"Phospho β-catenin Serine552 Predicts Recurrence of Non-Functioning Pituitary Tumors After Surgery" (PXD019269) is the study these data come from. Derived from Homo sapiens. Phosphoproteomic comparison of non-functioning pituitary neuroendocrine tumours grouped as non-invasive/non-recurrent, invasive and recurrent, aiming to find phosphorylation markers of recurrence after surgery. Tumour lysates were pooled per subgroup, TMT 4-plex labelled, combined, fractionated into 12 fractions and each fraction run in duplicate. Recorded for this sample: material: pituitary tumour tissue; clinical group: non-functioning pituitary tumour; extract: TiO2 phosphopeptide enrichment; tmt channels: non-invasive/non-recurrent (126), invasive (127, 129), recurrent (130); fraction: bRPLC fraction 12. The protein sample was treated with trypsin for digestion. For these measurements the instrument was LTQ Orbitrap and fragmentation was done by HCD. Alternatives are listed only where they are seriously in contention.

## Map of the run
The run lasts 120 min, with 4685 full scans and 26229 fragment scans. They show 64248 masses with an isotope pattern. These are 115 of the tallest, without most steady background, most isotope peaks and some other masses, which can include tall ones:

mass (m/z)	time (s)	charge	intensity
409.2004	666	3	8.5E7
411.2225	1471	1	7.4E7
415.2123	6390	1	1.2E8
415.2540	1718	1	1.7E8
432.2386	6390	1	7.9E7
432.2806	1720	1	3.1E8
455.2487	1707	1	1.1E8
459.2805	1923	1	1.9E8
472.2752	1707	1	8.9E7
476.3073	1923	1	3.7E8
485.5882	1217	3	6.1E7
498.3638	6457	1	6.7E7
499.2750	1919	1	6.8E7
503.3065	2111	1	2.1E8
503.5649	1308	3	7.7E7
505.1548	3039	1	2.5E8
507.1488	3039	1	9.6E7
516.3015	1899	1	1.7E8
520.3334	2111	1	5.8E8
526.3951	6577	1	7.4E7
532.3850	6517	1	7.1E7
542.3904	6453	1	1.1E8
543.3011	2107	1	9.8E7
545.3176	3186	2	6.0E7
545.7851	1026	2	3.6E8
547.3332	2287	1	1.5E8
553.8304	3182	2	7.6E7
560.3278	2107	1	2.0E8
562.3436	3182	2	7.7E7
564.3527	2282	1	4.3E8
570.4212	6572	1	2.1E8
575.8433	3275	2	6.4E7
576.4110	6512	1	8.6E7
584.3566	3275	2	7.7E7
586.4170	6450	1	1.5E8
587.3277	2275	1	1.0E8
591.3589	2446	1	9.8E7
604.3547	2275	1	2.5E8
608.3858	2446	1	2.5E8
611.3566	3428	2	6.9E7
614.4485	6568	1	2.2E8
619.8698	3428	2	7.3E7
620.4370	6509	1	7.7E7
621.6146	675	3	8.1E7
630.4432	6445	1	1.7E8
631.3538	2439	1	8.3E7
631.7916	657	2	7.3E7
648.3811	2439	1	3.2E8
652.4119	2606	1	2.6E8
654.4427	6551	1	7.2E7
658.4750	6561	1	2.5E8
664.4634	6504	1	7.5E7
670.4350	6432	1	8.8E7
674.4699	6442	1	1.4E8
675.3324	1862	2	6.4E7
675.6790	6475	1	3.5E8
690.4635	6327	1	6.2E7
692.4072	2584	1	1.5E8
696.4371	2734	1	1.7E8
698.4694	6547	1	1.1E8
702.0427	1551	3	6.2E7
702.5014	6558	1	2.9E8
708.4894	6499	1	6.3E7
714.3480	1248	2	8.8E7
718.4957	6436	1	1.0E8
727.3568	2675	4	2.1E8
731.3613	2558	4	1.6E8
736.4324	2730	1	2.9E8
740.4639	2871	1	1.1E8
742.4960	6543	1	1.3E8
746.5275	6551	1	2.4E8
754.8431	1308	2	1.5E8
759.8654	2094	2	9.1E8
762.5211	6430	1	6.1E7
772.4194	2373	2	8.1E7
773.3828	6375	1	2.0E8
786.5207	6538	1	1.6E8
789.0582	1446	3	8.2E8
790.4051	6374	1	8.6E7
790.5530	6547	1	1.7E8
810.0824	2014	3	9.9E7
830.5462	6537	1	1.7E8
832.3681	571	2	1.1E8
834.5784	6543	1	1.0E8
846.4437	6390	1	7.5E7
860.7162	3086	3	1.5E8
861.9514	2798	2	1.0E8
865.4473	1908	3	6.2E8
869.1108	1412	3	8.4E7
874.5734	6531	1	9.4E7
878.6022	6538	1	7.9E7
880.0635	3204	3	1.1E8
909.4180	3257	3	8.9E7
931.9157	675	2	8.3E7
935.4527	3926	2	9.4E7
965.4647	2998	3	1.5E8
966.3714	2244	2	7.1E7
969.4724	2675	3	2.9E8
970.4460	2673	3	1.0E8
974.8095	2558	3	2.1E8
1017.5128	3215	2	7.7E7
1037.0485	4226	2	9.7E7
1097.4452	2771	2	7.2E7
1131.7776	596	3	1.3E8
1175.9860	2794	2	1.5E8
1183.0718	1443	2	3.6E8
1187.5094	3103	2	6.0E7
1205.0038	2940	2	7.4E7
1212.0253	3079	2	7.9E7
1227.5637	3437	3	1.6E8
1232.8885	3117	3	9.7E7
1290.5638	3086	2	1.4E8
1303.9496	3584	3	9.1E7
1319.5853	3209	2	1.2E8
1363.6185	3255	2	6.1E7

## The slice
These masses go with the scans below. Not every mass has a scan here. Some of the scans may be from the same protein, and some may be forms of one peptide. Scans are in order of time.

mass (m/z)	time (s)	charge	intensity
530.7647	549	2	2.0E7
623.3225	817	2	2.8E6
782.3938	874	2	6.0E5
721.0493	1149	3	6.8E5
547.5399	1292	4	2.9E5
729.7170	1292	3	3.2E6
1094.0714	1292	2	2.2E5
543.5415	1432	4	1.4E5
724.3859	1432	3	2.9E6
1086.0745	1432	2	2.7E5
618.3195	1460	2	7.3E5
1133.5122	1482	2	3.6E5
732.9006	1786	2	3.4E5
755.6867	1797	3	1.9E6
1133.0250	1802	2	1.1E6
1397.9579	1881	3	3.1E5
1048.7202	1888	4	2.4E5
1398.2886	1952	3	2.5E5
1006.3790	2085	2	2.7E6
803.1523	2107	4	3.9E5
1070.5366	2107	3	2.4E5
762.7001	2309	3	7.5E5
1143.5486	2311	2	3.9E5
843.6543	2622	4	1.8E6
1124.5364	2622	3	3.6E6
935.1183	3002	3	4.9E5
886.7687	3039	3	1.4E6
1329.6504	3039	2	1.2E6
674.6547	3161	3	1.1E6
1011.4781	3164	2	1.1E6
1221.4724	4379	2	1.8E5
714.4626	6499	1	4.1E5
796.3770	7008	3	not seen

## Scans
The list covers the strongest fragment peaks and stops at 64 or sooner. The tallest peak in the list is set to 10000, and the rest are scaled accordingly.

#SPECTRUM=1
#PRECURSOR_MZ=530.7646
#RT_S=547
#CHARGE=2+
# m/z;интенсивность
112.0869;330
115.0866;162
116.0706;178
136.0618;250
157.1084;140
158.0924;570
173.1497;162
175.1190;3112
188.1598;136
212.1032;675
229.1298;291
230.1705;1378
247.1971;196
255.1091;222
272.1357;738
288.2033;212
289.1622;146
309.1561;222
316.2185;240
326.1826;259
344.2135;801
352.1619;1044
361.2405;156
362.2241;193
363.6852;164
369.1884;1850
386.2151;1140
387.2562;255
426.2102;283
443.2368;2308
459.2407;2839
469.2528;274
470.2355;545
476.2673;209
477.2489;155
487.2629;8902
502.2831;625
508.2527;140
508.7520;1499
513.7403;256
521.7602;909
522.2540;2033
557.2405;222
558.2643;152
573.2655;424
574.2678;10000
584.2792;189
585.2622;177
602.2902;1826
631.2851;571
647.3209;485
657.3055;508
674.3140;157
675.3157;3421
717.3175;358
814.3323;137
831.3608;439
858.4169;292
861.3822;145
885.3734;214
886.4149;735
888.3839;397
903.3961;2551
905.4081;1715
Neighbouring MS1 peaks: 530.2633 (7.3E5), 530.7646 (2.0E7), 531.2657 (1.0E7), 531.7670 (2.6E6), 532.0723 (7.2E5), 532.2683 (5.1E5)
Rank 1: [+229.1629]-NDDTPNR, probability 0.99
Annotation: {"immonium R-NH3": 112.0869, "y1-H2O": 157.1084, "y1-NH3": 158.0924, "y1": 175.1190, "int(PN)": 212.1032, "tag ion": 230.1705, "y2-NH3": 272.1357, "y2": 289.1622, "a1": 316.2185, "b1": 344.2135, "y3-NH3": 369.1884, "y3": 386.2151, "b2": 459.2407, "y4-H2O": 469.2528, "y4-NH3": 470.2355, "y4": 487.2629, "prec-H2O++": 521.7602, "prec-NH3++": 522.2540, "b3-NH3": 557.2405, "b3": 574.2678, "y5-H2O": 584.2792, "y5-NH3": 585.2622, "y5": 602.2902, "a4": 647.3209, "b4-H2O": 657.3055, "b4": 675.3157, "y6": 717.3175, "a6": 858.4169, "b6": 886.4149}

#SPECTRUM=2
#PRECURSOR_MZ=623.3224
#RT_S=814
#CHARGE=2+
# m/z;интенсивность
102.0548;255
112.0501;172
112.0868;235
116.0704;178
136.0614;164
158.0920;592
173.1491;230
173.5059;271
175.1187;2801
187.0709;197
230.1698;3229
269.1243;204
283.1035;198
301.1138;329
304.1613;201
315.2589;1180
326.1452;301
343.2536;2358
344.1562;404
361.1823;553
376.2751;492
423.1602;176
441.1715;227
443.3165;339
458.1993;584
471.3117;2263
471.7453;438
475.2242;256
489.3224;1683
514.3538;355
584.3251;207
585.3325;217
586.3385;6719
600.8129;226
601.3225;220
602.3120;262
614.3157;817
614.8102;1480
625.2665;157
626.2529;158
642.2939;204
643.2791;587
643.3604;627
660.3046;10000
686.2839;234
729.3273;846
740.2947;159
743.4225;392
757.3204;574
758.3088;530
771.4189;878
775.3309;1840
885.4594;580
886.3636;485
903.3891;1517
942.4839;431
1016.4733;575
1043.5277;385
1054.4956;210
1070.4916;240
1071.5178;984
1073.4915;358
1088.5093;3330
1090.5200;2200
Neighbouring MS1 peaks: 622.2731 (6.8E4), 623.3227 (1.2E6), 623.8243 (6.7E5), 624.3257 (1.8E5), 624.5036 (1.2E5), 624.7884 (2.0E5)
Rank 1: [+229.1629]-LQN[+0.9840]GQNGER, probability 0.99
Annotation: {"immonium E": 102.0548, "immonium R-NH3": 112.0868, "y1-NH3": 158.0920, "y1": 175.1187, "int(GE)": 187.0709, "tag ion": 230.1698, "int(QN[+0.9840]G)": 301.1138, "y2": 304.1613, "a1": 315.2589, "b1": 343.2536, "y3-NH3": 344.1562, "y3": 361.1823, "a2": 443.3165, "y4-NH3": 458.1993, "b2": 471.3117, "y4": 475.2242, "b3": 586.3385, "prec-H2O++": 614.3157, "prec-NH3++": 614.8102, "y6-H2O": 642.2939, "y6-NH3": 643.2791, "b4": 643.3604, "y6": 660.3046, "a5": 743.4225, "y7-H2O": 757.3204, "y7-NH3": 758.3088, "b5": 771.4189, "y7": 775.3309, "b6": 885.4594, "y8-NH3": 886.3636, "y8": 903.3891, "b7": 942.4839, "a8": 1043.5277, "b8-NH3": 1054.4956, "b8": 1071.5178}

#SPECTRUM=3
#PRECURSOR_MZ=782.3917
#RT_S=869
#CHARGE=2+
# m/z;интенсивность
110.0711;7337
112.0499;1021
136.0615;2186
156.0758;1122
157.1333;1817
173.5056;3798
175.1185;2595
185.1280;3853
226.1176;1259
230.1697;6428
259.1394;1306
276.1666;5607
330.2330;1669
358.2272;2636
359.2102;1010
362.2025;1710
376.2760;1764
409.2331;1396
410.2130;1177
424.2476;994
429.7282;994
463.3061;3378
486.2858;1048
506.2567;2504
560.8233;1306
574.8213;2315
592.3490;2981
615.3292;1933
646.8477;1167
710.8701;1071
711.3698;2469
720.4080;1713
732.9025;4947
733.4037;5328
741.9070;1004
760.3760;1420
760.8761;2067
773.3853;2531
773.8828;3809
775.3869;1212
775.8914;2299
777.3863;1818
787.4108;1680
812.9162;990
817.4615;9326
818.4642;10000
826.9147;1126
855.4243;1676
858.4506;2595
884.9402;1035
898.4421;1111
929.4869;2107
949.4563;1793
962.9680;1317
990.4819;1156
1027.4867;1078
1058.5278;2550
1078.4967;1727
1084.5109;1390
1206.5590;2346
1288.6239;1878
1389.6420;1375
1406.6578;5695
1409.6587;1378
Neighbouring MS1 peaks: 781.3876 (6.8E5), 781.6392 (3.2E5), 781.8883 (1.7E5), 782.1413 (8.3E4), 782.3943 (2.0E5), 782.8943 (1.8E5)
Rank 1: [+229.1629]-QQETAAAETETR, probability 0.99
Annotation: {"y1": 175.1185, "tag ion": 230.1697, "y2-NH3": 259.1394, "y2": 276.1666, "a1": 330.2330, "b1": 358.2272, "b2": 486.2858, "y4": 506.2567, "b3": 615.3292, "prec-H2O++": 773.3853, "prec-NH3++": 773.8828, "b5": 787.4108, "b6": 858.4506, "b7": 929.4869, "y9": 949.4563, "b8": 1058.5278, "y10": 1078.4967, "y11": 1206.5590, "b10": 1288.6239}

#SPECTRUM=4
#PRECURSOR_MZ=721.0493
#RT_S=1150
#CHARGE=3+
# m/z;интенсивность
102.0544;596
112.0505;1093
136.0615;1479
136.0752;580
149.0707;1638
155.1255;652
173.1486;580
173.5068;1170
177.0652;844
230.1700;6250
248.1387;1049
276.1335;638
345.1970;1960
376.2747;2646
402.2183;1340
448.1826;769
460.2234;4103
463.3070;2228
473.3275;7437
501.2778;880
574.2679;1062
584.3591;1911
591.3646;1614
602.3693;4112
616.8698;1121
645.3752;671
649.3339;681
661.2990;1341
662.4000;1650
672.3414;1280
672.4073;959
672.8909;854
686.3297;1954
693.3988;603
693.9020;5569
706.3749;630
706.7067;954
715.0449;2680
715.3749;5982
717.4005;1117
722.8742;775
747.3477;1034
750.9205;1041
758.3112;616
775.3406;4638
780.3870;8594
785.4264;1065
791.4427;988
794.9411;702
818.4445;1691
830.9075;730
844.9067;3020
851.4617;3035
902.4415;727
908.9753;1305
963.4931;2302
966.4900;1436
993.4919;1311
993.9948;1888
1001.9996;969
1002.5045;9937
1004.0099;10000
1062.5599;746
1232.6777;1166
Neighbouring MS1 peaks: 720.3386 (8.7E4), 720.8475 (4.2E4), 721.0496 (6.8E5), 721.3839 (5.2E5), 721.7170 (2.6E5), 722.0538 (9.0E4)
Rank 1: [+229.1629]-DDNSNPGGK[+229.1629]TDEPK[+229.1629], probability 0.99
Annotation: {"immonium E": 102.0544, "tag ion": 230.1700, "b1": 345.1970, "y1": 376.2747, "b2": 460.2234, "y2": 473.3275, "b3": 574.2679, "y3-H2O": 584.3591, "y3": 602.3693, "y7++": 616.8698, "y8++": 645.3752, "b4": 661.2990, "y9++": 693.9020, "prec-H2O+++": 715.0449, "prec-NH3+++": 715.3749, "y4": 717.4005, "b10++": 722.8742, "a5": 747.3477, "y10++": 750.9205, "b5-NH3": 758.3112, "b5": 775.3406, "b11++": 780.3870, "y5": 818.4445, "b12++": 844.9067, "y12++": 851.4617, "y13++": 908.9753}

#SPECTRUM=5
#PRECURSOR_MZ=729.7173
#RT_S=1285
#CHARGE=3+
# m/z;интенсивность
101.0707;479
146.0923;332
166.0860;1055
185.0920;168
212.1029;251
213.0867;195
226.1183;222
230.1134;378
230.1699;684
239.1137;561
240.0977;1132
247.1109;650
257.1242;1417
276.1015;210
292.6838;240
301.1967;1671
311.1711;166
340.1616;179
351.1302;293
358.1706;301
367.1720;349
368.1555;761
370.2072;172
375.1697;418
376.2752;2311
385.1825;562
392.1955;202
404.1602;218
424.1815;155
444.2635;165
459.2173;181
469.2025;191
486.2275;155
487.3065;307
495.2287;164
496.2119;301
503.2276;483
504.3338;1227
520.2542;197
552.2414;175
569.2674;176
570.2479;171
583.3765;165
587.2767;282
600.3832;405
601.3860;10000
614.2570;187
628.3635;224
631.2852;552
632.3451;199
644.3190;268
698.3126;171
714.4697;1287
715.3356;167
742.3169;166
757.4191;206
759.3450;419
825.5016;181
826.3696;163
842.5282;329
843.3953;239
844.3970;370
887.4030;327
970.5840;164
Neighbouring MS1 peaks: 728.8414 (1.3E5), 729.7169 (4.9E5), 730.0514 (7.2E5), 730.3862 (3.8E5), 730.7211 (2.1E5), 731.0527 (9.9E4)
Rank 1: VM[+15.9949]QQQQQTTQQQLPQK[+229.1629], probability 0.99
Annotation: {"immonium Q": 101.0707, "int(QT-H2O)": 212.1029, "int(PQ)": 226.1183, "int(QT)": 230.1134, "tag ion": 230.1699, "b2": 247.1109, "int(QQ)": 257.1242, "int(M[+15.9949]Q)": 276.1015, "y3-NH3++": 292.6838, "y3++": 301.1967, "b3-CH4SO": 311.1711, "int(QQT-H2O)": 340.1616, "int(QQT)": 358.1706, "int(QQL)": 370.2072, "b3": 375.1697, "y1": 376.2752, "int(QQQ)": 385.1825, "int(M[+15.9949]QQ)": 404.1602, "int(QQTT)": 459.2173, "int(QQQT)": 486.2275, "y2-NH3": 487.3065, "b4": 503.2276, "y2": 504.3338, "y3-H2O": 583.3765, "y3": 601.3860, "b5-NH3": 614.2570, "b5": 631.2852, "y4": 714.4697, "b6-NH3": 742.3169, "b6": 759.3450, "y5-NH3": 825.5016, "y5": 842.5282, "b7": 887.4030, "y6": 970.5840}

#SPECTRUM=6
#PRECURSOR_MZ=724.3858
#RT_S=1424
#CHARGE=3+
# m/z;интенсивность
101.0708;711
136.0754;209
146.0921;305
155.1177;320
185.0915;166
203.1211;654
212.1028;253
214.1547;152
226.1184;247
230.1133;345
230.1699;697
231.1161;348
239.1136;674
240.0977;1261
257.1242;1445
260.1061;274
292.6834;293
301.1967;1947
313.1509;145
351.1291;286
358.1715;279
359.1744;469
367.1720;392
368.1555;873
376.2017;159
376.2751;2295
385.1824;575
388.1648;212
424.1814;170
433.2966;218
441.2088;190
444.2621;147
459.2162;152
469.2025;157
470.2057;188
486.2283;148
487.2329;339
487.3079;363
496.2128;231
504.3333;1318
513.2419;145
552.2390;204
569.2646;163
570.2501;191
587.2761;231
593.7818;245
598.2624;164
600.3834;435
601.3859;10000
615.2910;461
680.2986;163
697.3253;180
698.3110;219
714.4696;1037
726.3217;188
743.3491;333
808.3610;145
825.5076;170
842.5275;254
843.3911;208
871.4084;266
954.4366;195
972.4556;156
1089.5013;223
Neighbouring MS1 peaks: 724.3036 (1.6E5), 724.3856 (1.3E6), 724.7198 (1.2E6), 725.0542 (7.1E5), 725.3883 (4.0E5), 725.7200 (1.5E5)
Relative to scan 5, this peptide measures about 15.99 Da lighter. Shared peaks include scan 5's y1, y2, y3, y3++, y4 and y5. Shifted by that mass: scan 5's b2 to 231.1161, b3 to 359.1744, b4 to 487.2329, b5 to 615.2910, b6 to 743.3491.
Rank 1: VMQQQQQTTQQQLPQK[+229.1629], probability 0.99
Annotation: {"immonium Q": 101.0708, "a2": 203.1211, "int(QT-H2O)": 212.1028, "int(PQ)": 226.1184, "int(QT)": 230.1133, "tag ion": 230.1699, "b2": 231.1161, "int(QQ)": 257.1242, "int(MQ)": 260.1061, "y3-NH3++": 292.6834, "y3++": 301.1967, "int(QQT)": 358.1715, "b3": 359.1744, "y1": 376.2751, "int(QQQ)": 385.1824, "int(MQQ)": 388.1648, "int(QQTT)": 459.2162, "b4-NH3": 470.2057, "int(QQQT)": 486.2283, "b4": 487.2329, "y2-NH3": 487.3079, "y2": 504.3333, "int(QQQQ)": 513.2419, "b5-NH3": 598.2624, "y3": 601.3859, "b5": 615.2910, "y4": 714.4696, "b6-NH3": 726.3217, "b6": 743.3491, "y5-NH3": 825.5076, "y5": 842.5275, "b7": 871.4084, "b8-H2O": 954.4366, "b8": 972.4556}

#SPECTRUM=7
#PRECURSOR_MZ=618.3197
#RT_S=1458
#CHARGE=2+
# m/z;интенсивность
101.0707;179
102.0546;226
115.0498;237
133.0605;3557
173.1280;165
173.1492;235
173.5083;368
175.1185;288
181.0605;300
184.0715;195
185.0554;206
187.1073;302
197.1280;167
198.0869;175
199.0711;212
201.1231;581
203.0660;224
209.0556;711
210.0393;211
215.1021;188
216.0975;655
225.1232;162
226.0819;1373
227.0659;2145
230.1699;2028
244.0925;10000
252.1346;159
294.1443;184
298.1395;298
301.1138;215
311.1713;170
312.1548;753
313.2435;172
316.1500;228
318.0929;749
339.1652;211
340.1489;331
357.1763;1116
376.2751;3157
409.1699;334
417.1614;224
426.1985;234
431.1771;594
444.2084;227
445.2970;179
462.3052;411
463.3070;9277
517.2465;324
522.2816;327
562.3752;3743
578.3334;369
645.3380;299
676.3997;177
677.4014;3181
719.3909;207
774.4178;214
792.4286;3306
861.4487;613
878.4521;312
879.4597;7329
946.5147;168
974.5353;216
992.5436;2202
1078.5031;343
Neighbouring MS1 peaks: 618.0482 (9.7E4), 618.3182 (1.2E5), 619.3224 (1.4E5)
Rank 1: DQLSDDVSK[+229.1629], probability 0.99
Annotation: {"immonium Q": 101.0707, "int(LS-CO)": 173.1280, "int(SD-H2O)": 185.0554, "int(VS)": 187.1073, "int(LS)": 201.1231, "int(SD)": 203.0660, "int(DV)": 215.1021, "a2": 216.0975, "b2-H2O": 226.0819, "b2-NH3": 227.0659, "tag ion": 230.1699, "b2": 244.0925, "int(LSD-H2O)": 298.1395, "int(LSD)": 316.1500, "int(SDD)": 318.0929, "b3-H2O": 339.1652, "b3-NH3": 340.1489, "b3": 357.1763, "y1": 376.2751, "int(SDDV)": 417.1614, "b4-H2O": 426.1985, "int(LSDD)": 431.1771, "b4": 444.2084, "y2-H2O": 445.2970, "y2": 463.3070, "y3": 562.3752, "y4": 677.4014, "y5-H2O": 774.4178, "y5": 792.4286, "y6-H2O": 861.4487, "y6": 879.4597, "y7-H2O": 974.5353, "y7": 992.5436}

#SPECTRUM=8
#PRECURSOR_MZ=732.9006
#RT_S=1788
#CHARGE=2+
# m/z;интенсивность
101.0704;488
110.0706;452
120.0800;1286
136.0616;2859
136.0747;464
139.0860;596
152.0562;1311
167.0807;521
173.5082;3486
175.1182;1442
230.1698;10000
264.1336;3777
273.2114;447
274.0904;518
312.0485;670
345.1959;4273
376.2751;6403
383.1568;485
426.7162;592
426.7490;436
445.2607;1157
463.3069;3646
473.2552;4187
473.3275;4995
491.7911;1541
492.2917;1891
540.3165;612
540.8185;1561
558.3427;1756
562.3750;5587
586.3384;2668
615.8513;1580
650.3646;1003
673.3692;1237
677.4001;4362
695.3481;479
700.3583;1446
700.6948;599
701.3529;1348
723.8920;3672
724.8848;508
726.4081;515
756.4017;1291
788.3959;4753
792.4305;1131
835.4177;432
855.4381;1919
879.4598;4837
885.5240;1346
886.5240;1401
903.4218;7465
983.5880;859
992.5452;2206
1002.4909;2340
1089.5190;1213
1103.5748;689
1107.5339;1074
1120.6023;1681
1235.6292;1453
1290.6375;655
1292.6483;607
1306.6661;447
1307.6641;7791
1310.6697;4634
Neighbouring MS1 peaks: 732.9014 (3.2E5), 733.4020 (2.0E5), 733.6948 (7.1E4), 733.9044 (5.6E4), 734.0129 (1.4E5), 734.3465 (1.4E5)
Compared with scan 7, the neutral mass is about 229.16 Da heavier. Recurring here: that scan's y1, y2, y3, y4, y5, y6 and y7. Shifted by that mass: that scan's b2 to 473.2552, b3 to 586.3384, b4 to 673.3692.
Rank 1: [+229.1629]-DQLSDDVSK[+229.1629], probability 0.99
Annotation: {"immonium Q": 101.0704, "tag ion": 230.1698, "b1": 345.1959, "y1": 376.2751, "a2": 445.2607, "y2": 463.3069, "b2": 473.2552, "a3": 558.3427, "y3": 562.3750, "b3": 586.3384, "b4": 673.3692, "y4": 677.4001, "prec-H2O++": 723.8920, "b5": 788.3959, "y5": 792.4305, "y6": 879.4598, "b6": 903.4218, "y7": 992.5452, "b7": 1002.4909, "b8": 1089.5190, "y8-NH3": 1103.5748, "y8": 1120.6023}

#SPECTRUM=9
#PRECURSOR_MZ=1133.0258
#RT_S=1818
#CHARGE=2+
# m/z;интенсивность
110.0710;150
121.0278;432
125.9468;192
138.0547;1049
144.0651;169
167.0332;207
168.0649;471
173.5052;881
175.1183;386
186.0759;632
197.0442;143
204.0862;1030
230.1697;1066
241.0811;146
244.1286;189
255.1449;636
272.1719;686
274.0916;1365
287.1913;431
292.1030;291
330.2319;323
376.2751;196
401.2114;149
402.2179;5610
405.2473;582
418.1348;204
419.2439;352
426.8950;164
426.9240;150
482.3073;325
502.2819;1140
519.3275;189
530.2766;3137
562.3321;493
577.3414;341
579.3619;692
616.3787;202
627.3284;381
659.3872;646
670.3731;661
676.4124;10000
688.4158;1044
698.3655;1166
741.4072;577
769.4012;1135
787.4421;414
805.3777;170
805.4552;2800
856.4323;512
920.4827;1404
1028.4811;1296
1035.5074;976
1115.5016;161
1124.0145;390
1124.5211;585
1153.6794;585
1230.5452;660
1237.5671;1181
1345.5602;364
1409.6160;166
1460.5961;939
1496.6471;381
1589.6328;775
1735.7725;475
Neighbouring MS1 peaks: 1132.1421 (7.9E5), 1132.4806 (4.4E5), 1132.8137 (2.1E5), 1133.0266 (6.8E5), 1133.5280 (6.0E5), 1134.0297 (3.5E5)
Rank 1: [+229.1629]-GDQPAASGDSDDDEPPPLPR, probability 0.99
Annotation: {"y1": 175.1183, "tag ion": 230.1697, "y2-NH3": 255.1449, "y2": 272.1719, "b1": 287.1913, "b2": 402.2179, "int(PPPL)": 405.2473, "y4": 482.3073, "a3": 502.2819, "b3": 530.2766, "y5-NH3": 562.3321, "y5": 579.3619, "b4": 627.3284, "y6-NH3": 659.3872, "a5": 670.3731, "y6": 676.4124, "b5": 698.3655, "a6": 741.4072, "b6": 769.4012, "y7-H2O": 787.4421, "y7": 805.4552, "b7": 856.4323, "y8": 920.4827, "b9": 1028.4811, "y9": 1035.5074, "prec-H2O++": 1124.0145, "prec-NH3++": 1124.5211, "b11": 1230.5452, "y11": 1237.5671, "b12": 1345.5602, "y13": 1409.6160, "b13": 1460.5961, "y14": 1496.6471, "b14": 1589.6328, "y17": 1735.7725}

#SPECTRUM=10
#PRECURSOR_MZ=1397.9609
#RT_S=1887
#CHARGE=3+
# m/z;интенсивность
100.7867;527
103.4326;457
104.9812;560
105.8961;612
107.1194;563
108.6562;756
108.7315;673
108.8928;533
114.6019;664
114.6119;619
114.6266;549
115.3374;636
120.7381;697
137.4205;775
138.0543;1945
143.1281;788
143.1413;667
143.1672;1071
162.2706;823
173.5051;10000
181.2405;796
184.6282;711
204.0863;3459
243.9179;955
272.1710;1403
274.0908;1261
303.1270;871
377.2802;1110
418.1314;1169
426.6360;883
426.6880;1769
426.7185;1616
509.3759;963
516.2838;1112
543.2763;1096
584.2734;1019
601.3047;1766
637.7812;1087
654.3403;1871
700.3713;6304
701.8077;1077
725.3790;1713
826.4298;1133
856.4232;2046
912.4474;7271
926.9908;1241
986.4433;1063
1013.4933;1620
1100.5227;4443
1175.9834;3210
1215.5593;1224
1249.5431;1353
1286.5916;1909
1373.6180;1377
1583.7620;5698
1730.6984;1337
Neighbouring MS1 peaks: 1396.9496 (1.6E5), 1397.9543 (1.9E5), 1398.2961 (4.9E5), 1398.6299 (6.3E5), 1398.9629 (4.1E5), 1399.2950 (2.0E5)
Rank 1: [+229.1629]-EGTHATC[+57.0215]ASEEGGTESSESGSSLQPLSADSTPDVNQSPR, probability 0.90
Annotation: {"y2": 272.1710, "y5-NH3": 584.2734, "y5": 601.3047, "b4": 654.3403, "y6": 700.3713, "b11++": 701.8077, "b5": 725.3790, "b6": 826.4298, "y16++": 856.4232, "y8": 912.4474, "b7": 986.4433, "y9": 1013.4933, "y10": 1100.5227, "y11": 1215.5593, "y12": 1286.5916, "y13": 1373.6180, "y15": 1583.7620}

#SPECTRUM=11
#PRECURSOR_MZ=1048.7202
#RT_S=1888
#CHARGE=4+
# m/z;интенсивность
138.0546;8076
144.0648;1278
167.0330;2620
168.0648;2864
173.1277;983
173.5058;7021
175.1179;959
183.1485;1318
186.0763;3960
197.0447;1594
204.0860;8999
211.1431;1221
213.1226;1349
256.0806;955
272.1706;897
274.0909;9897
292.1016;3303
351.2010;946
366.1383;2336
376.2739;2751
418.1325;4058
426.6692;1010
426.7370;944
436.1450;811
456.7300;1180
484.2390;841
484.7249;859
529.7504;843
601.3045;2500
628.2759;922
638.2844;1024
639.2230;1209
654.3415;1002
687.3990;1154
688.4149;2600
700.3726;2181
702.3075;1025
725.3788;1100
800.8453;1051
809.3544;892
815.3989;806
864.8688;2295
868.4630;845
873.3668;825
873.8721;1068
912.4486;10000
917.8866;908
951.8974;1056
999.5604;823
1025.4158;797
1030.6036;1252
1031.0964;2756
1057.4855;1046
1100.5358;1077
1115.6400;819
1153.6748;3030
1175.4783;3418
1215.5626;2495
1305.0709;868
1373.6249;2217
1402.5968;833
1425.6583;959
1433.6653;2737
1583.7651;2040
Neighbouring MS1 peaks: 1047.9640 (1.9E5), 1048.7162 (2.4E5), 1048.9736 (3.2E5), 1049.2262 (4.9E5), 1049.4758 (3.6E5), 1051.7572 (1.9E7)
Same neutral mass as scan 10, at another charge and at about the same time. Recurring here: scan 10's y2, y5, y6, y8, y10, y11, y13 and y15.
Rank 1: [+229.1629]-EGTHATC[+57.0215]ASEEGGTESSESGSSLQPLSADSTPDVNQSPR, probability 0.90
Annotation: {"y1": 175.1179, "y2": 272.1706, "y8++": 456.7300, "int(PLSAD)": 484.2390, "b7-H2O++": 484.7249, "y5": 601.3045, "b10-H2O++": 628.2759, "b4": 654.3415, "y6": 700.3726, "b5": 725.3788, "b14++": 809.3544, "y7": 815.3989, "b15-H2O++": 864.8688, "b15++": 873.8721, "y8": 912.4486, "b17-H2O++": 951.8974, "b18++": 1025.4158, "b8": 1057.4855, "y10": 1100.5358, "b22-H2O++": 1175.4783, "y11": 1215.5626, "b24++": 1305.0709, "y13": 1373.6249, "b11": 1402.5968, "y15": 1583.7651}

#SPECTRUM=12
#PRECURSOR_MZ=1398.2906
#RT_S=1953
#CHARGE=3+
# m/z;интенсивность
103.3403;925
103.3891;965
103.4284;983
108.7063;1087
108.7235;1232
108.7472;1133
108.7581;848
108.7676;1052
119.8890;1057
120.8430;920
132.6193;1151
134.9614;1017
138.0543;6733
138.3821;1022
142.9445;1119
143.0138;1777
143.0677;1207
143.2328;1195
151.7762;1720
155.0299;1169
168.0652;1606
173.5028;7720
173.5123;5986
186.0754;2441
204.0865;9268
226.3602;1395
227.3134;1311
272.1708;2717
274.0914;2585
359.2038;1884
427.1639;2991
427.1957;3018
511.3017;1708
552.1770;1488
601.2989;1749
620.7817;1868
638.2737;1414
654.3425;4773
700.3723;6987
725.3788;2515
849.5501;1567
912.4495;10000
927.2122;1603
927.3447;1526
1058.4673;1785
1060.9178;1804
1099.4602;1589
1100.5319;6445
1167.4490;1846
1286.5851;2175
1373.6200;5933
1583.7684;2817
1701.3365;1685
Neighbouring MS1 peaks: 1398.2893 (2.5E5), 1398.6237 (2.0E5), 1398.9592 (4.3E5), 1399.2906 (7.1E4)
Rank 1: [+229.1629]-EGTHATC[+57.0215]ASEEGGTESSESGSSLQPLSADSTPDVNQSPR picked at isotope +1, probability 0.70; else [+229.1629]-EGTHATC[+57.0215]ASEEGGTESSESGSSLQ[+0.9840]PLSADSTPDVNQSPR, probability 0.15
The 1 Da shift has two readings: isotope or deamidation.
Annotation under the best match: {"y2": 272.1708, "y3": 359.2038, "int(NQSP)": 427.1957, "y5": 601.2989, "b4": 654.3425, "y6": 700.3723, "b5": 725.3788, "y8": 912.4495, "y10": 1100.5319, "y12": 1286.5851, "y13": 1373.6200, "y15": 1583.7684}

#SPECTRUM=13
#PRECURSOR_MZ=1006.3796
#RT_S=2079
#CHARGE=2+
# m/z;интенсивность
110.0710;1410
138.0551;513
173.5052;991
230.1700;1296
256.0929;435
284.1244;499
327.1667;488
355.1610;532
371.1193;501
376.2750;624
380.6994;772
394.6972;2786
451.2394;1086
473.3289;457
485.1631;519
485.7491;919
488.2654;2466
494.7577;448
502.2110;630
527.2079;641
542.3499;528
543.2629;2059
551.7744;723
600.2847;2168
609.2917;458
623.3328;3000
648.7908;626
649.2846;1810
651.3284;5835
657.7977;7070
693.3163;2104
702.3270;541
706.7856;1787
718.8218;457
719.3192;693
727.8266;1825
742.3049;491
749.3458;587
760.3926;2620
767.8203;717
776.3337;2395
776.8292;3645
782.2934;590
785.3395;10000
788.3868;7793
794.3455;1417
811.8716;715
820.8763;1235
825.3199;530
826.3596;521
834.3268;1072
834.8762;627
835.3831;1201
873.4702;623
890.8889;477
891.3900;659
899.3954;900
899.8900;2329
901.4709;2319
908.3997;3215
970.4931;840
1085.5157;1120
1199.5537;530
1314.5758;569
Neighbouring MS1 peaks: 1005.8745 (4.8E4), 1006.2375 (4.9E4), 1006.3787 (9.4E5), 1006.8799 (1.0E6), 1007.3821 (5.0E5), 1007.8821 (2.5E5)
Rank 1: [+229.1629]-GSNYHLS[+79.9663]DNDAS[+79.9663]DVE, probability 0.99
Annotation: {"immonium H": 110.0710, "tag ion": 230.1700, "b7-H3PO4++": 485.7491, "b3": 488.2654, "y5-H3PO4": 502.2110, "b8-H3PO4++": 543.2629, "b9-H3PO4++": 600.2847, "a4": 623.3328, "b4": 651.3284, "b10-H3PO4++": 657.7977, "b11-H3PO4++": 693.3163, "b10++": 706.7856, "b11++": 742.3049, "a5": 760.3926, "b5": 788.3868, "b13-H3PO4++": 834.3268, "a6": 873.4702, "b6": 901.4709, "b7-H3PO4": 970.4931, "b8-H3PO4": 1085.5157, "b9-H3PO4": 1199.5537}

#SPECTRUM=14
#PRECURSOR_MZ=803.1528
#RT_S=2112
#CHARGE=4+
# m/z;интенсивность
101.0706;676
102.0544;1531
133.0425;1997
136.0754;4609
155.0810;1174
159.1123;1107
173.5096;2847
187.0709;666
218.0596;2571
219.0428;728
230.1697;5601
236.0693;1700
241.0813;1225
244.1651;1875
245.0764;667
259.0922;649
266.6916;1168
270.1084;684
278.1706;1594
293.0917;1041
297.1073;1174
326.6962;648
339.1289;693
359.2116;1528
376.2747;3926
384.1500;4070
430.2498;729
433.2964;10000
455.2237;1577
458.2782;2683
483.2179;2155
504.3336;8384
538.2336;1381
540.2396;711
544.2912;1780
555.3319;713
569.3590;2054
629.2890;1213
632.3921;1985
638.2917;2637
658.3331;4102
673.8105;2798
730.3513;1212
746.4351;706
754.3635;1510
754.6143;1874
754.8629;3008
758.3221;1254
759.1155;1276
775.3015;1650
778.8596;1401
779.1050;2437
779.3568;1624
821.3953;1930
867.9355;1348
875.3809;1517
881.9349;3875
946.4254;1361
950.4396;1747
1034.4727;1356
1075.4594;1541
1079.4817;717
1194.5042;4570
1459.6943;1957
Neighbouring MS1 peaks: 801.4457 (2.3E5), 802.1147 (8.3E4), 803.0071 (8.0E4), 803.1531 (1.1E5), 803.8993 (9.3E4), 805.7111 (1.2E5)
Rank 1: [+229.1629]-EANNYEEDPNK[+229.1629]PTSWTENQAGK[+229.1629], probability 0.99
Annotation: {"immonium Q": 101.0706, "immonium E": 102.0544, "immonium Y": 136.0754, "tag ion": 230.1697, "b1": 359.2116, "y1": 376.2747, "b2": 430.2498, "y2": 433.2964, "y3": 504.3336, "b3": 544.2912, "int(PNK[+229.1629])": 569.3590, "y4": 632.3921, "b4": 658.3331, "y5": 746.4351, "b5": 821.3953, "b11++": 881.9349, "b6": 950.4396, "b7": 1079.4817, "b8": 1194.5042}

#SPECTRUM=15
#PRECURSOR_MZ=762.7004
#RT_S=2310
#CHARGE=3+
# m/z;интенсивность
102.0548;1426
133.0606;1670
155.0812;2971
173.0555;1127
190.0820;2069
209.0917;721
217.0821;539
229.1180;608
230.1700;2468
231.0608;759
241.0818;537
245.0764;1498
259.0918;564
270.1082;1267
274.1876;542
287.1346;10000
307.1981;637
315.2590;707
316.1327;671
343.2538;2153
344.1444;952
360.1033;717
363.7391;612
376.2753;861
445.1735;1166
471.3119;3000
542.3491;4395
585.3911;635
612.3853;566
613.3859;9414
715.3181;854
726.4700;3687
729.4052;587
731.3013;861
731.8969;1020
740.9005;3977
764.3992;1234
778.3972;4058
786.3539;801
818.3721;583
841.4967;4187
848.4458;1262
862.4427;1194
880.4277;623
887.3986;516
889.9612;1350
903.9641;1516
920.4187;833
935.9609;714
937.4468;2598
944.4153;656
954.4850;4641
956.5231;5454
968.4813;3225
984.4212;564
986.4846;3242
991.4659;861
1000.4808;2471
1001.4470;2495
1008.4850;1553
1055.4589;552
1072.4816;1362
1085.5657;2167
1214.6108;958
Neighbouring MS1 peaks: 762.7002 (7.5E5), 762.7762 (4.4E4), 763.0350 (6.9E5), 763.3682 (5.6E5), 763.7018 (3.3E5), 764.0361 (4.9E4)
Rank 1: [+229.1629]-LQAALDDEEAGGRPAM[+15.9949]EPGN, probability 0.98
Annotation: {"immonium E": 102.0548, "y1": 133.0606, "int(PG)": 155.0812, "y2-NH3": 173.0555, "y2": 190.0820, "int(DE-CO)": 217.0821, "int(LD)": 229.1180, "tag ion": 230.1700, "int(DD)": 231.0608, "int(EE-H2O)": 241.0818, "int(DE)": 245.0764, "int(EE)": 259.0918, "y3-NH3": 270.1082, "y3": 287.1346, "a1": 315.2590, "int(PAM[+15.9949])": 316.1327, "b1": 343.2538, "int(LDD)": 344.1444, "int(DDE)": 360.1033, "int(PAM[+15.9949]E)": 445.1735, "b2": 471.3119, "b3": 542.3491, "a4": 585.3911, "b4": 613.3859, "b5": 726.4700, "y7": 731.3013, "b13++": 778.3972, "b6": 841.4967, "b15++": 862.4427, "y9-CH4SO": 880.4277, "y8": 887.3986, "b16++": 935.9609, "y10-CH4SO": 937.4468, "y9": 944.4153, "b7": 956.5231, "y10-NH3": 984.4212, "b17++": 1000.4808, "y10": 1001.4470, "y11-CH4SO": 1008.4850, "y11-NH3": 1055.4589, "y11": 1072.4816, "b8": 1085.5657, "b9": 1214.6108}

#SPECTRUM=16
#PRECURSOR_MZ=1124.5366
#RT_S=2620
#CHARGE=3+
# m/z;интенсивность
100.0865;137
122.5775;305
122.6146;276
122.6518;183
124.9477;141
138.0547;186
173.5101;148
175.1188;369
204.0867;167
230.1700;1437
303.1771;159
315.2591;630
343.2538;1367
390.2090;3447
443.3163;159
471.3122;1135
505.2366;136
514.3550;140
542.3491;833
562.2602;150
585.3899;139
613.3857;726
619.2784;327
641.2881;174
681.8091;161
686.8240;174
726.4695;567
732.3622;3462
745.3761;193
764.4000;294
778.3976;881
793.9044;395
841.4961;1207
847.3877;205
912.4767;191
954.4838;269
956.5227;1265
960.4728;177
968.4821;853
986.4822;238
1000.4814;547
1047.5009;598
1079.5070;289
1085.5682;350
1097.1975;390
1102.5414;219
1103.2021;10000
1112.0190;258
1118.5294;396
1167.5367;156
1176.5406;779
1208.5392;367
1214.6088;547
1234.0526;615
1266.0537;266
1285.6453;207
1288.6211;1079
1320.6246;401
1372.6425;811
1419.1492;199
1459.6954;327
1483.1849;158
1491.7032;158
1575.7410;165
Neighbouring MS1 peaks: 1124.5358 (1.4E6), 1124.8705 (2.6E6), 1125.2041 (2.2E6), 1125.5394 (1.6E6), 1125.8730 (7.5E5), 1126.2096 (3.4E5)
Compared with scan 15, the neutral mass is about 1085.51 Da heavier. Recurring here: scan 15's b4, b5, b6, b7, b8, b9, b13++ and b17++. Moved by the same mass: scan 15's y3 to 1372.6425 (y15 here).
Rank 1: [+229.1629]-LQAALDDEEAGGRPAM[+15.9949]EPGNGSLDLGGDSAGR, probability 0.99
Annotation: {"y1": 175.1188, "tag ion": 230.1700, "y3": 303.1771, "a1": 315.2591, "b1": 343.2538, "y4": 390.2090, "a2": 443.3163, "b2": 471.3122, "y5": 505.2366, "a3": 514.3550, "b3": 542.3491, "y6": 562.2602, "a4": 585.3899, "b4": 613.3857, "y7": 619.2784, "y15++": 686.8240, "b5": 726.4695, "y8": 732.3622, "b13++": 778.3976, "b6": 841.4961, "y9": 847.3877, "b7": 956.5227, "y10": 960.4728, "b17++": 1000.4814, "y11": 1047.5009, "y23++": 1079.5070, "b8": 1085.5682, "prec-CH4SO+++": 1103.2021, "prec-H2O+++": 1118.5294, "y25-CH4SO++": 1176.5406, "y25++": 1208.5392, "b9": 1214.6088, "y26-CH4SO++": 1234.0526, "y26++": 1266.0537, "b10": 1285.6453, "b24++": 1320.6246, "y15": 1372.6425, "b28-NH3++": 1483.1849, "b28++": 1491.7032}

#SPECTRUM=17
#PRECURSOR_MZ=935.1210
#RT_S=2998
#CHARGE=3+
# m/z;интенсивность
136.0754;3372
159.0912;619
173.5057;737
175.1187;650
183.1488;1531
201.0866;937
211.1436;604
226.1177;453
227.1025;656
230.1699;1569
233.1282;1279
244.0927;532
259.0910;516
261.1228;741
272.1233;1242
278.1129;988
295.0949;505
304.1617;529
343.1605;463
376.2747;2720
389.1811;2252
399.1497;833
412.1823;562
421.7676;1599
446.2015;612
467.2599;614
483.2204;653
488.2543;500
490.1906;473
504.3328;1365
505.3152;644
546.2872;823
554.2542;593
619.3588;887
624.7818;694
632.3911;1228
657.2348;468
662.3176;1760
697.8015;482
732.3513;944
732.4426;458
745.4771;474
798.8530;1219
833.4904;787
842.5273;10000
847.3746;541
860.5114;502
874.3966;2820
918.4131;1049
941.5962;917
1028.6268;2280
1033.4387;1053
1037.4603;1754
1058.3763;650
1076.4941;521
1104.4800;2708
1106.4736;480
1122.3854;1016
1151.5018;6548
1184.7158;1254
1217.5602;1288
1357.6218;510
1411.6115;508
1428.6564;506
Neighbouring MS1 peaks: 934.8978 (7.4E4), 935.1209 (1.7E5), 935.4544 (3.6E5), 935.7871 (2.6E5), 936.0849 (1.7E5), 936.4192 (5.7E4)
Rank 1: [+229.1629]-EESSPDYNPY[+79.9663]QGVSVPLQQK[+229.1629], probability 0.95
Annotation: {"immonium Y": 136.0754, "int(PL-CO)": 183.1488, "int(PL)": 211.1436, "tag ion": 230.1699, "int(SSP)": 272.1233, "int(YN)": 278.1129, "y1": 376.2747, "y5++": 421.7676, "int(PLQQ)": 467.2599, "b2": 488.2543, "int(PDYN)": 490.1906, "y2": 504.3328, "y3": 632.3911, "b4": 662.3176, "y4": 745.4771, "y5": 842.5273, "b6": 874.3966, "y6": 941.5962, "y7": 1028.6268, "b7": 1037.4603, "b8": 1151.5018, "y9": 1184.7158}

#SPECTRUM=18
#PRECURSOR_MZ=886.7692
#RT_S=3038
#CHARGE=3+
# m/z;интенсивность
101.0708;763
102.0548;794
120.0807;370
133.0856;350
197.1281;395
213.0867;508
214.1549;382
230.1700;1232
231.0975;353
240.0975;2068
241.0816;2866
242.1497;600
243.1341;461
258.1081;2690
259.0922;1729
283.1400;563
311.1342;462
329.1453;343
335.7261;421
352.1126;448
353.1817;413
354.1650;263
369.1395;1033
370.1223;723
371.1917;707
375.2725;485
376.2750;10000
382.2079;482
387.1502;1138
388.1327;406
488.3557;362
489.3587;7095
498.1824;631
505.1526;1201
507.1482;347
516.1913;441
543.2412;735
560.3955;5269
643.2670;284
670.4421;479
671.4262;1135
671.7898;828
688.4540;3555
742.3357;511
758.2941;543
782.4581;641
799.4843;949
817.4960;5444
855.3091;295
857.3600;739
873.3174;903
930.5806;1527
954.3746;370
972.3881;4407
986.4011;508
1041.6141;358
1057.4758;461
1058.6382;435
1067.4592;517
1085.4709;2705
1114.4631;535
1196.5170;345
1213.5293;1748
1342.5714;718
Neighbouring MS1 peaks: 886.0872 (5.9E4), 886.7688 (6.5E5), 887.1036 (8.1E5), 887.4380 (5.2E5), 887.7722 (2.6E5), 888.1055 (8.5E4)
Rank 1: VPGQGSSEDDLQEEEQIEQAIK[+229.1629], probability 0.99
Annotation: {"immonium Q": 101.0708, "immonium E": 102.0548, "b2": 197.1281, "int(LQ-CO)": 214.1549, "tag ion": 230.1700, "int(EE-CO)": 231.0975, "int(QE-H2O)": 240.0975, "int(EE-H2O)": 241.0816, "int(LQ)": 242.1497, "int(IE)": 243.1341, "int(QE)": 258.1081, "int(EE)": 259.0922, "int(PGQ)": 283.1400, "int(EQA-H2O)": 311.1342, "int(EQA)": 329.1453, "int(LQE-H2O)": 353.1817, "int(QEE-H2O)": 369.1395, "int(EEE-H2O)": 370.1223, "int(LQE)": 371.1917, "y1": 376.2750, "b4": 382.2079, "int(QEE)": 387.1502, "int(EEE)": 388.1327, "y2": 489.3587, "int(QEEE)": 516.1913, "y3": 560.3955, "y4-H2O": 670.4421, "y4-NH3": 671.4262, "y4": 688.4540, "b8": 742.3357, "y5-H2O": 799.4843, "y5": 817.4960, "b9": 857.3600, "y6": 930.5806, "b10-H2O": 954.3746, "b10": 972.3881, "y7-NH3": 1041.6141, "a11": 1057.4758, "y7": 1058.6382, "b11-H2O": 1067.4592, "b11": 1085.4709, "b12": 1213.5293, "b13": 1342.5714}

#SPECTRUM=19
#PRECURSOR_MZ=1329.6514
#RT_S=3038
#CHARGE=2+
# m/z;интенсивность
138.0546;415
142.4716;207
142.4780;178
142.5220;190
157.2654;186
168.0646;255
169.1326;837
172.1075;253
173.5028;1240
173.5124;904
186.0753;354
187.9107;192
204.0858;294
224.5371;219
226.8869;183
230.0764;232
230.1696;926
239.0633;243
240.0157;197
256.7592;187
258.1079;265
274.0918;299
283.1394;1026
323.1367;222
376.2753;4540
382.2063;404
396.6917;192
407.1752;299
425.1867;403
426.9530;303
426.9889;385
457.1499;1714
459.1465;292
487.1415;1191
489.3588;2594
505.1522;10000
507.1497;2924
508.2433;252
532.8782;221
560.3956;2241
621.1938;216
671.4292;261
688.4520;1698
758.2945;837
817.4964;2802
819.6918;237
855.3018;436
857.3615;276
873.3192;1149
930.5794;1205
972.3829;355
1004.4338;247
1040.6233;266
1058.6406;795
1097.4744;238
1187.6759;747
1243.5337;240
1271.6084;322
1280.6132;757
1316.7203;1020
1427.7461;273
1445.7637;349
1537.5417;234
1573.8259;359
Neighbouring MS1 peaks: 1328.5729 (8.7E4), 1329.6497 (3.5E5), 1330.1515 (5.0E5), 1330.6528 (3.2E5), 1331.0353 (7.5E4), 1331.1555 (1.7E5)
Same neutral mass as scan 18, at another charge and at about the same time. Shared peaks include that scan's b10, y1, y2, y3, y4, y5, y6 and y7.
Rank 1: VPGQGSSEDDLQEEEQIEQAIK[+229.1629], probability 0.99
Annotation: {"a2": 169.1326, "tag ion": 230.1696, "int(QE)": 258.1079, "int(PGQ)": 283.1394, "y1": 376.2753, "b4": 382.2063, "y2": 489.3588, "y3": 560.3956, "y4-NH3": 671.4292, "y4": 688.4520, "y5": 817.4964, "b9": 857.3615, "y6": 930.5794, "b10": 972.3829, "y7-H2O": 1040.6233, "y7": 1058.6406, "y8": 1187.6759, "y21-NH3++": 1271.6084, "y9": 1316.7203, "y10-H2O": 1427.7461, "y10": 1445.7637, "y11": 1573.8259}

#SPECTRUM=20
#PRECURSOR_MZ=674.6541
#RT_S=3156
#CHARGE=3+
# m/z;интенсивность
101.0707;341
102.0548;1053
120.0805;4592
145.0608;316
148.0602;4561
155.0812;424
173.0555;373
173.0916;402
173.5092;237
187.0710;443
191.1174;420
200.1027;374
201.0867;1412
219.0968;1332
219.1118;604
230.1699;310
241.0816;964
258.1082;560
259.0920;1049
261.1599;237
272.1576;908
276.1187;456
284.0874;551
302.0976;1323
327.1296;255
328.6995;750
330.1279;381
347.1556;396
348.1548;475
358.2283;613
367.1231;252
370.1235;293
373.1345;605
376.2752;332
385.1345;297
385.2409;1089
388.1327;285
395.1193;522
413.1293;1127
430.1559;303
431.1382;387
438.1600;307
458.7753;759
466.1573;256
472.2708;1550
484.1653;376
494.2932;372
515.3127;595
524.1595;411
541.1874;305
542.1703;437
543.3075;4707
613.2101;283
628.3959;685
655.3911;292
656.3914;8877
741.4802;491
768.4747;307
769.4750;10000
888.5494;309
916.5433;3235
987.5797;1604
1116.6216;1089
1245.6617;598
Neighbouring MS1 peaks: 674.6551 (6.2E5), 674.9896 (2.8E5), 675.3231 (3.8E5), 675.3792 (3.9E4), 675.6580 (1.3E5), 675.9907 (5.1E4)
Rank 1: [+229.1629]-QNALLFAEEEDGEAGAE, probability 0.99
Annotation: {"immonium Q": 101.0707, "immonium E": 102.0548, "immonium F": 120.0805, "int(DG-CO)": 145.0608, "y1": 148.0602, "int(DG)": 173.0555, "int(GE)": 187.0710, "int(FA-CO)": 191.1174, "int(AGA)": 200.1027, "y2-H2O": 201.0867, "y2": 219.0968, "int(FA)": 219.1118, "tag ion": 230.1699, "int(EE-H2O)": 241.0816, "y3-H2O": 258.1082, "int(EE)": 259.0920, "int(LF)": 261.1599, "y3": 276.1187, "int(EDG-H2O)": 284.0874, "int(EDG)": 302.0976, "int(AEE)": 330.1279, "y4": 347.1556, "int(FAE)": 348.1548, "b1": 358.2283, "int(EEE-H2O)": 370.1235, "int(DGEA)": 373.1345, "int(EEE)": 388.1327, "int(EEDG)": 431.1382, "b2": 472.2708, "a3": 515.3127, "b3": 543.3075, "a4": 628.3959, "b4": 656.3914, "a5": 741.4802, "b5": 769.4750, "a6": 888.5494, "b6": 916.5433, "b7": 987.5797, "b8": 1116.6216, "b9": 1245.6617}

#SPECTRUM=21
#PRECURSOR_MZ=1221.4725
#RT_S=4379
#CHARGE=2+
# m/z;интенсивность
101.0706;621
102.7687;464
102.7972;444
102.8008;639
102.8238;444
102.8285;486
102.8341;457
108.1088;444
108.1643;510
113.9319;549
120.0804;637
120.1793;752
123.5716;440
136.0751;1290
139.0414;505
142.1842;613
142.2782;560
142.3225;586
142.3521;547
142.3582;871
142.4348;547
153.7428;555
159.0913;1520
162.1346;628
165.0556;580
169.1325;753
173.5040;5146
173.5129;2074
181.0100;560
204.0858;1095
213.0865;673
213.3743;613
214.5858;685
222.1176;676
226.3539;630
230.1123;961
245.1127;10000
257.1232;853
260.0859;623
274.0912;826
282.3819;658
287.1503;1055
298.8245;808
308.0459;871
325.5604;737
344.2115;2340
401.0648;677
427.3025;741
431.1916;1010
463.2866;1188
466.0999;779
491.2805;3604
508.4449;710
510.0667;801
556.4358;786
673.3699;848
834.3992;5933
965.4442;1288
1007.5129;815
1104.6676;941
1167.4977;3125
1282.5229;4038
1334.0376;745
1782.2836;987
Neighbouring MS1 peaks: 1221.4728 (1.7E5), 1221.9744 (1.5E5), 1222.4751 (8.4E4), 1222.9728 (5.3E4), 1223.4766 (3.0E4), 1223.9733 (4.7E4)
Rank 1: [+229.1629]-NFPMDMSDDYET[+79.9663]QQWPE, probability 0.90; else [+229.1629]-NFPMDMSDDY[+79.9663]ETQQWPE, probability 0.10
The doubt is over which residue is modified.
Annotation under the best match: {"immonium Q": 101.0706, "immonium F": 120.0804, "immonium Y": 136.0751, "immonium W": 159.0913, "y2": 245.1127, "int(QQ)": 257.1232, "b1": 344.2115, "y3": 431.1916, "a2": 463.2866, "b2": 491.2805, "b5": 834.3992, "b6": 965.4442, "b8": 1167.4977, "b9": 1282.5229}

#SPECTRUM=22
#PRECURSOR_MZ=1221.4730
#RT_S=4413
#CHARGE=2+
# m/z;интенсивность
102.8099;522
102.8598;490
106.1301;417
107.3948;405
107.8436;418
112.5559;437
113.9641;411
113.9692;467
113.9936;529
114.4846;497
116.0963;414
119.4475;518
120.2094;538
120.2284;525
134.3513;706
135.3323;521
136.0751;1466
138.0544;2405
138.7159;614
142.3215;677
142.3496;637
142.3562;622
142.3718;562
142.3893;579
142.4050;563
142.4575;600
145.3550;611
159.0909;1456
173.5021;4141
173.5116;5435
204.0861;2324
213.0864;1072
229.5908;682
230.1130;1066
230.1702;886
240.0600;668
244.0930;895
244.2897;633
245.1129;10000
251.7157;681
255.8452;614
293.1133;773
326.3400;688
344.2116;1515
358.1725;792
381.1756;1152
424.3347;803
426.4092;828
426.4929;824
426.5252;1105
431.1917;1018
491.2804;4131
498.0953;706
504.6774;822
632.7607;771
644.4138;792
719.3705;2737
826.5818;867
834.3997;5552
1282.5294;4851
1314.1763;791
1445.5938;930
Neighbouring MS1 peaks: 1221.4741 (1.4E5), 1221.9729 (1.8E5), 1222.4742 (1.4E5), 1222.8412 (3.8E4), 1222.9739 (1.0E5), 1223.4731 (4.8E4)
The same precursor as scan 21. Recurring here: scan 21's b1, b2, b5, b9, y2 and y3.
Rank 1: [+229.1629]-NFPMDMSDDYET[+79.9663]QQWPE, probability 0.95
Annotation: {"immonium Y": 136.0751, "immonium W": 159.0909, "tag ion": 230.1702, "y2": 245.1129, "int(YE)": 293.1133, "b1": 344.2116, "y3": 431.1917, "b2": 491.2804, "b4": 719.3705, "b5": 834.3997, "b9": 1282.5294, "b10": 1445.5938}

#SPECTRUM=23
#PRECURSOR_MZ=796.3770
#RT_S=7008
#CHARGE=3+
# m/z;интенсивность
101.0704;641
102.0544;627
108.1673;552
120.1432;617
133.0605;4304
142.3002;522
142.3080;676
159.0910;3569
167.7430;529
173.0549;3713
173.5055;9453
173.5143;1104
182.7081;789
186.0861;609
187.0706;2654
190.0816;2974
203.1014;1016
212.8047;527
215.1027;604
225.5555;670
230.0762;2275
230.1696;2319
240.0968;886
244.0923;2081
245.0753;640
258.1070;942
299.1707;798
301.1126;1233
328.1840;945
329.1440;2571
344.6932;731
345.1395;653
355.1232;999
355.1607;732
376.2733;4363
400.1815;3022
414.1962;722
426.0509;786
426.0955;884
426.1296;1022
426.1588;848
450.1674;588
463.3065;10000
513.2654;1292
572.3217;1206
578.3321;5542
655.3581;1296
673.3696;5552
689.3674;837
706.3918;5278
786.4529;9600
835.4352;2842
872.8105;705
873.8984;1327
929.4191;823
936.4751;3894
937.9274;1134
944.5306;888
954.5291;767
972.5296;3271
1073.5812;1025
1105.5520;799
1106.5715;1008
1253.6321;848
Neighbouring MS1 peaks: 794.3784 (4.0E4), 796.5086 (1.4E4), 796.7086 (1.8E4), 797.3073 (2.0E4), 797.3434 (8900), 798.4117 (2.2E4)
Rank 1: not identified

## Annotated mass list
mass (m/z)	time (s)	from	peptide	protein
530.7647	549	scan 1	[+229.1629]-NDDTPNR	SCG2
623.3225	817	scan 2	[+229.1629]-LQN[+0.9840]GQNGER	SCG2
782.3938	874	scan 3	[+229.1629]-QQETAAAETETR	VGF
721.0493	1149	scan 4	[+229.1629]-DDNSNPGGK[+229.1629]TDEPK[+229.1629]	SCG3
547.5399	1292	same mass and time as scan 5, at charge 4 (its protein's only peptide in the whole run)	VM[+15.9949]QQQQQTTQQQLPQK[+229.1629]	SF3A1 (rests on one peptide)
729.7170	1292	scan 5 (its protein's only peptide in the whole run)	VM[+15.9949]QQQQQTTQQQLPQK[+229.1629]	SF3A1 (rests on one peptide)
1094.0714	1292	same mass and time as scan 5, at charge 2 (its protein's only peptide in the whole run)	VM[+15.9949]QQQQQTTQQQLPQK[+229.1629]	SF3A1 (rests on one peptide)
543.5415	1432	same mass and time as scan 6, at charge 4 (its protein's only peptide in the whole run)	VMQQQQQTTQQQLPQK[+229.1629]	SF3A1 (rests on one peptide)
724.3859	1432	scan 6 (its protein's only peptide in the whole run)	VMQQQQQTTQQQLPQK[+229.1629]	SF3A1 (rests on one peptide)
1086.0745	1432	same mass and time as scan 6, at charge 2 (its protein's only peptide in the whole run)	VMQQQQQTTQQQLPQK[+229.1629]	SF3A1 (rests on one peptide)
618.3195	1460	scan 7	DQLSDDVSK[+229.1629]	SCG2
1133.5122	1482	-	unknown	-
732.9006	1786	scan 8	[+229.1629]-DQLSDDVSK[+229.1629]	SCG2
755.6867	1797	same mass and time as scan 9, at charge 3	[+229.1629]-GDQPAASGDSDDDEPPPLPR	PGRMC1
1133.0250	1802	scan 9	[+229.1629]-GDQPAASGDSDDDEPPPLPR	PGRMC1
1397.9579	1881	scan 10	[+229.1629]-EGTHATC[+57.0215]ASEEGGTESSESGSSLQPLSADSTPDVNQSPR	MADD
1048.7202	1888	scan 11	[+229.1629]-EGTHATC[+57.0215]ASEEGGTESSESGSSLQPLSADSTPDVNQSPR	MADD
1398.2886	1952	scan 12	[+229.1629]-EGTHATC[+57.0215]ASEEGGTESSESGSSLQPLSADSTPDVNQSPR picked at isotope +1 (uncertain)	MADD
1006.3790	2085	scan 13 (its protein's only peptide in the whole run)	[+229.1629]-GSNYHLS[+79.9663]DNDAS[+79.9663]DVE	SLC2A13 (rests on one peptide)
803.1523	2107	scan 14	[+229.1629]-EANNYEEDPNK[+229.1629]PTSWTENQAGK[+229.1629]	SCG3
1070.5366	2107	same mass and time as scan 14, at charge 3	[+229.1629]-EANNYEEDPNK[+229.1629]PTSWTENQAGK[+229.1629]	SCG3
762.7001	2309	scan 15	[+229.1629]-LQAALDDEEAGGRPAM[+15.9949]EPGN	HNRNPU
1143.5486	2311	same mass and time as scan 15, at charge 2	[+229.1629]-LQAALDDEEAGGRPAM[+15.9949]EPGN	HNRNPU
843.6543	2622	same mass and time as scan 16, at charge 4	[+229.1629]-LQAALDDEEAGGRPAM[+15.9949]EPGNGSLDLGGDSAGR	HNRNPU
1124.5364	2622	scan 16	[+229.1629]-LQAALDDEEAGGRPAM[+15.9949]EPGNGSLDLGGDSAGR	HNRNPU
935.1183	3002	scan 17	[+229.1629]-EESSPDYNPY[+79.9663]QGVSVPLQQK[+229.1629]	SCG2
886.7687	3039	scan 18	VPGQGSSEDDLQEEEQIEQAIK[+229.1629]	SCG2
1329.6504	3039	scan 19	VPGQGSSEDDLQEEEQIEQAIK[+229.1629]	SCG2
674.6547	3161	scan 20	[+229.1629]-QNALLFAEEEDGEAGAE	VGF
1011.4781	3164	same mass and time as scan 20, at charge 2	[+229.1629]-QNALLFAEEEDGEAGAE	VGF
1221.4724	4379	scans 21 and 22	[+229.1629]-NFPMDMSDDYET[+79.9663]QQWPE	SCG2
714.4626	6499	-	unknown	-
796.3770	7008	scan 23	unknown	-

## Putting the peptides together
- Scans 1, 2, 7, 8, 17, 18, 19, 21 and 22: 6 peptides of Secretogranin-2 (SCG2, P13521). These scans cover residues 72-91, 142-158, 301-309, 326-334, 527-548 and 576-582 of its 617 residues.
- Scans 3 and 20: 2 peptides of Neurosecretory protein VGF (VGF, O15240). These scans cover residues 177-188 and 400-416 of its 615 residues.
- Scans 4 and 14: 2 peptides of Secretogranin-3 (SCG3, Q8WXD2). These scans cover residues 204-225 and 389-402 of its 468 residues.
- Scans 15 and 16: 2 peptides of Heterogeneous nuclear ribonucleoprotein U (HNRNPU, Q00839). These scans cover residues 38-69 of its 825 residues.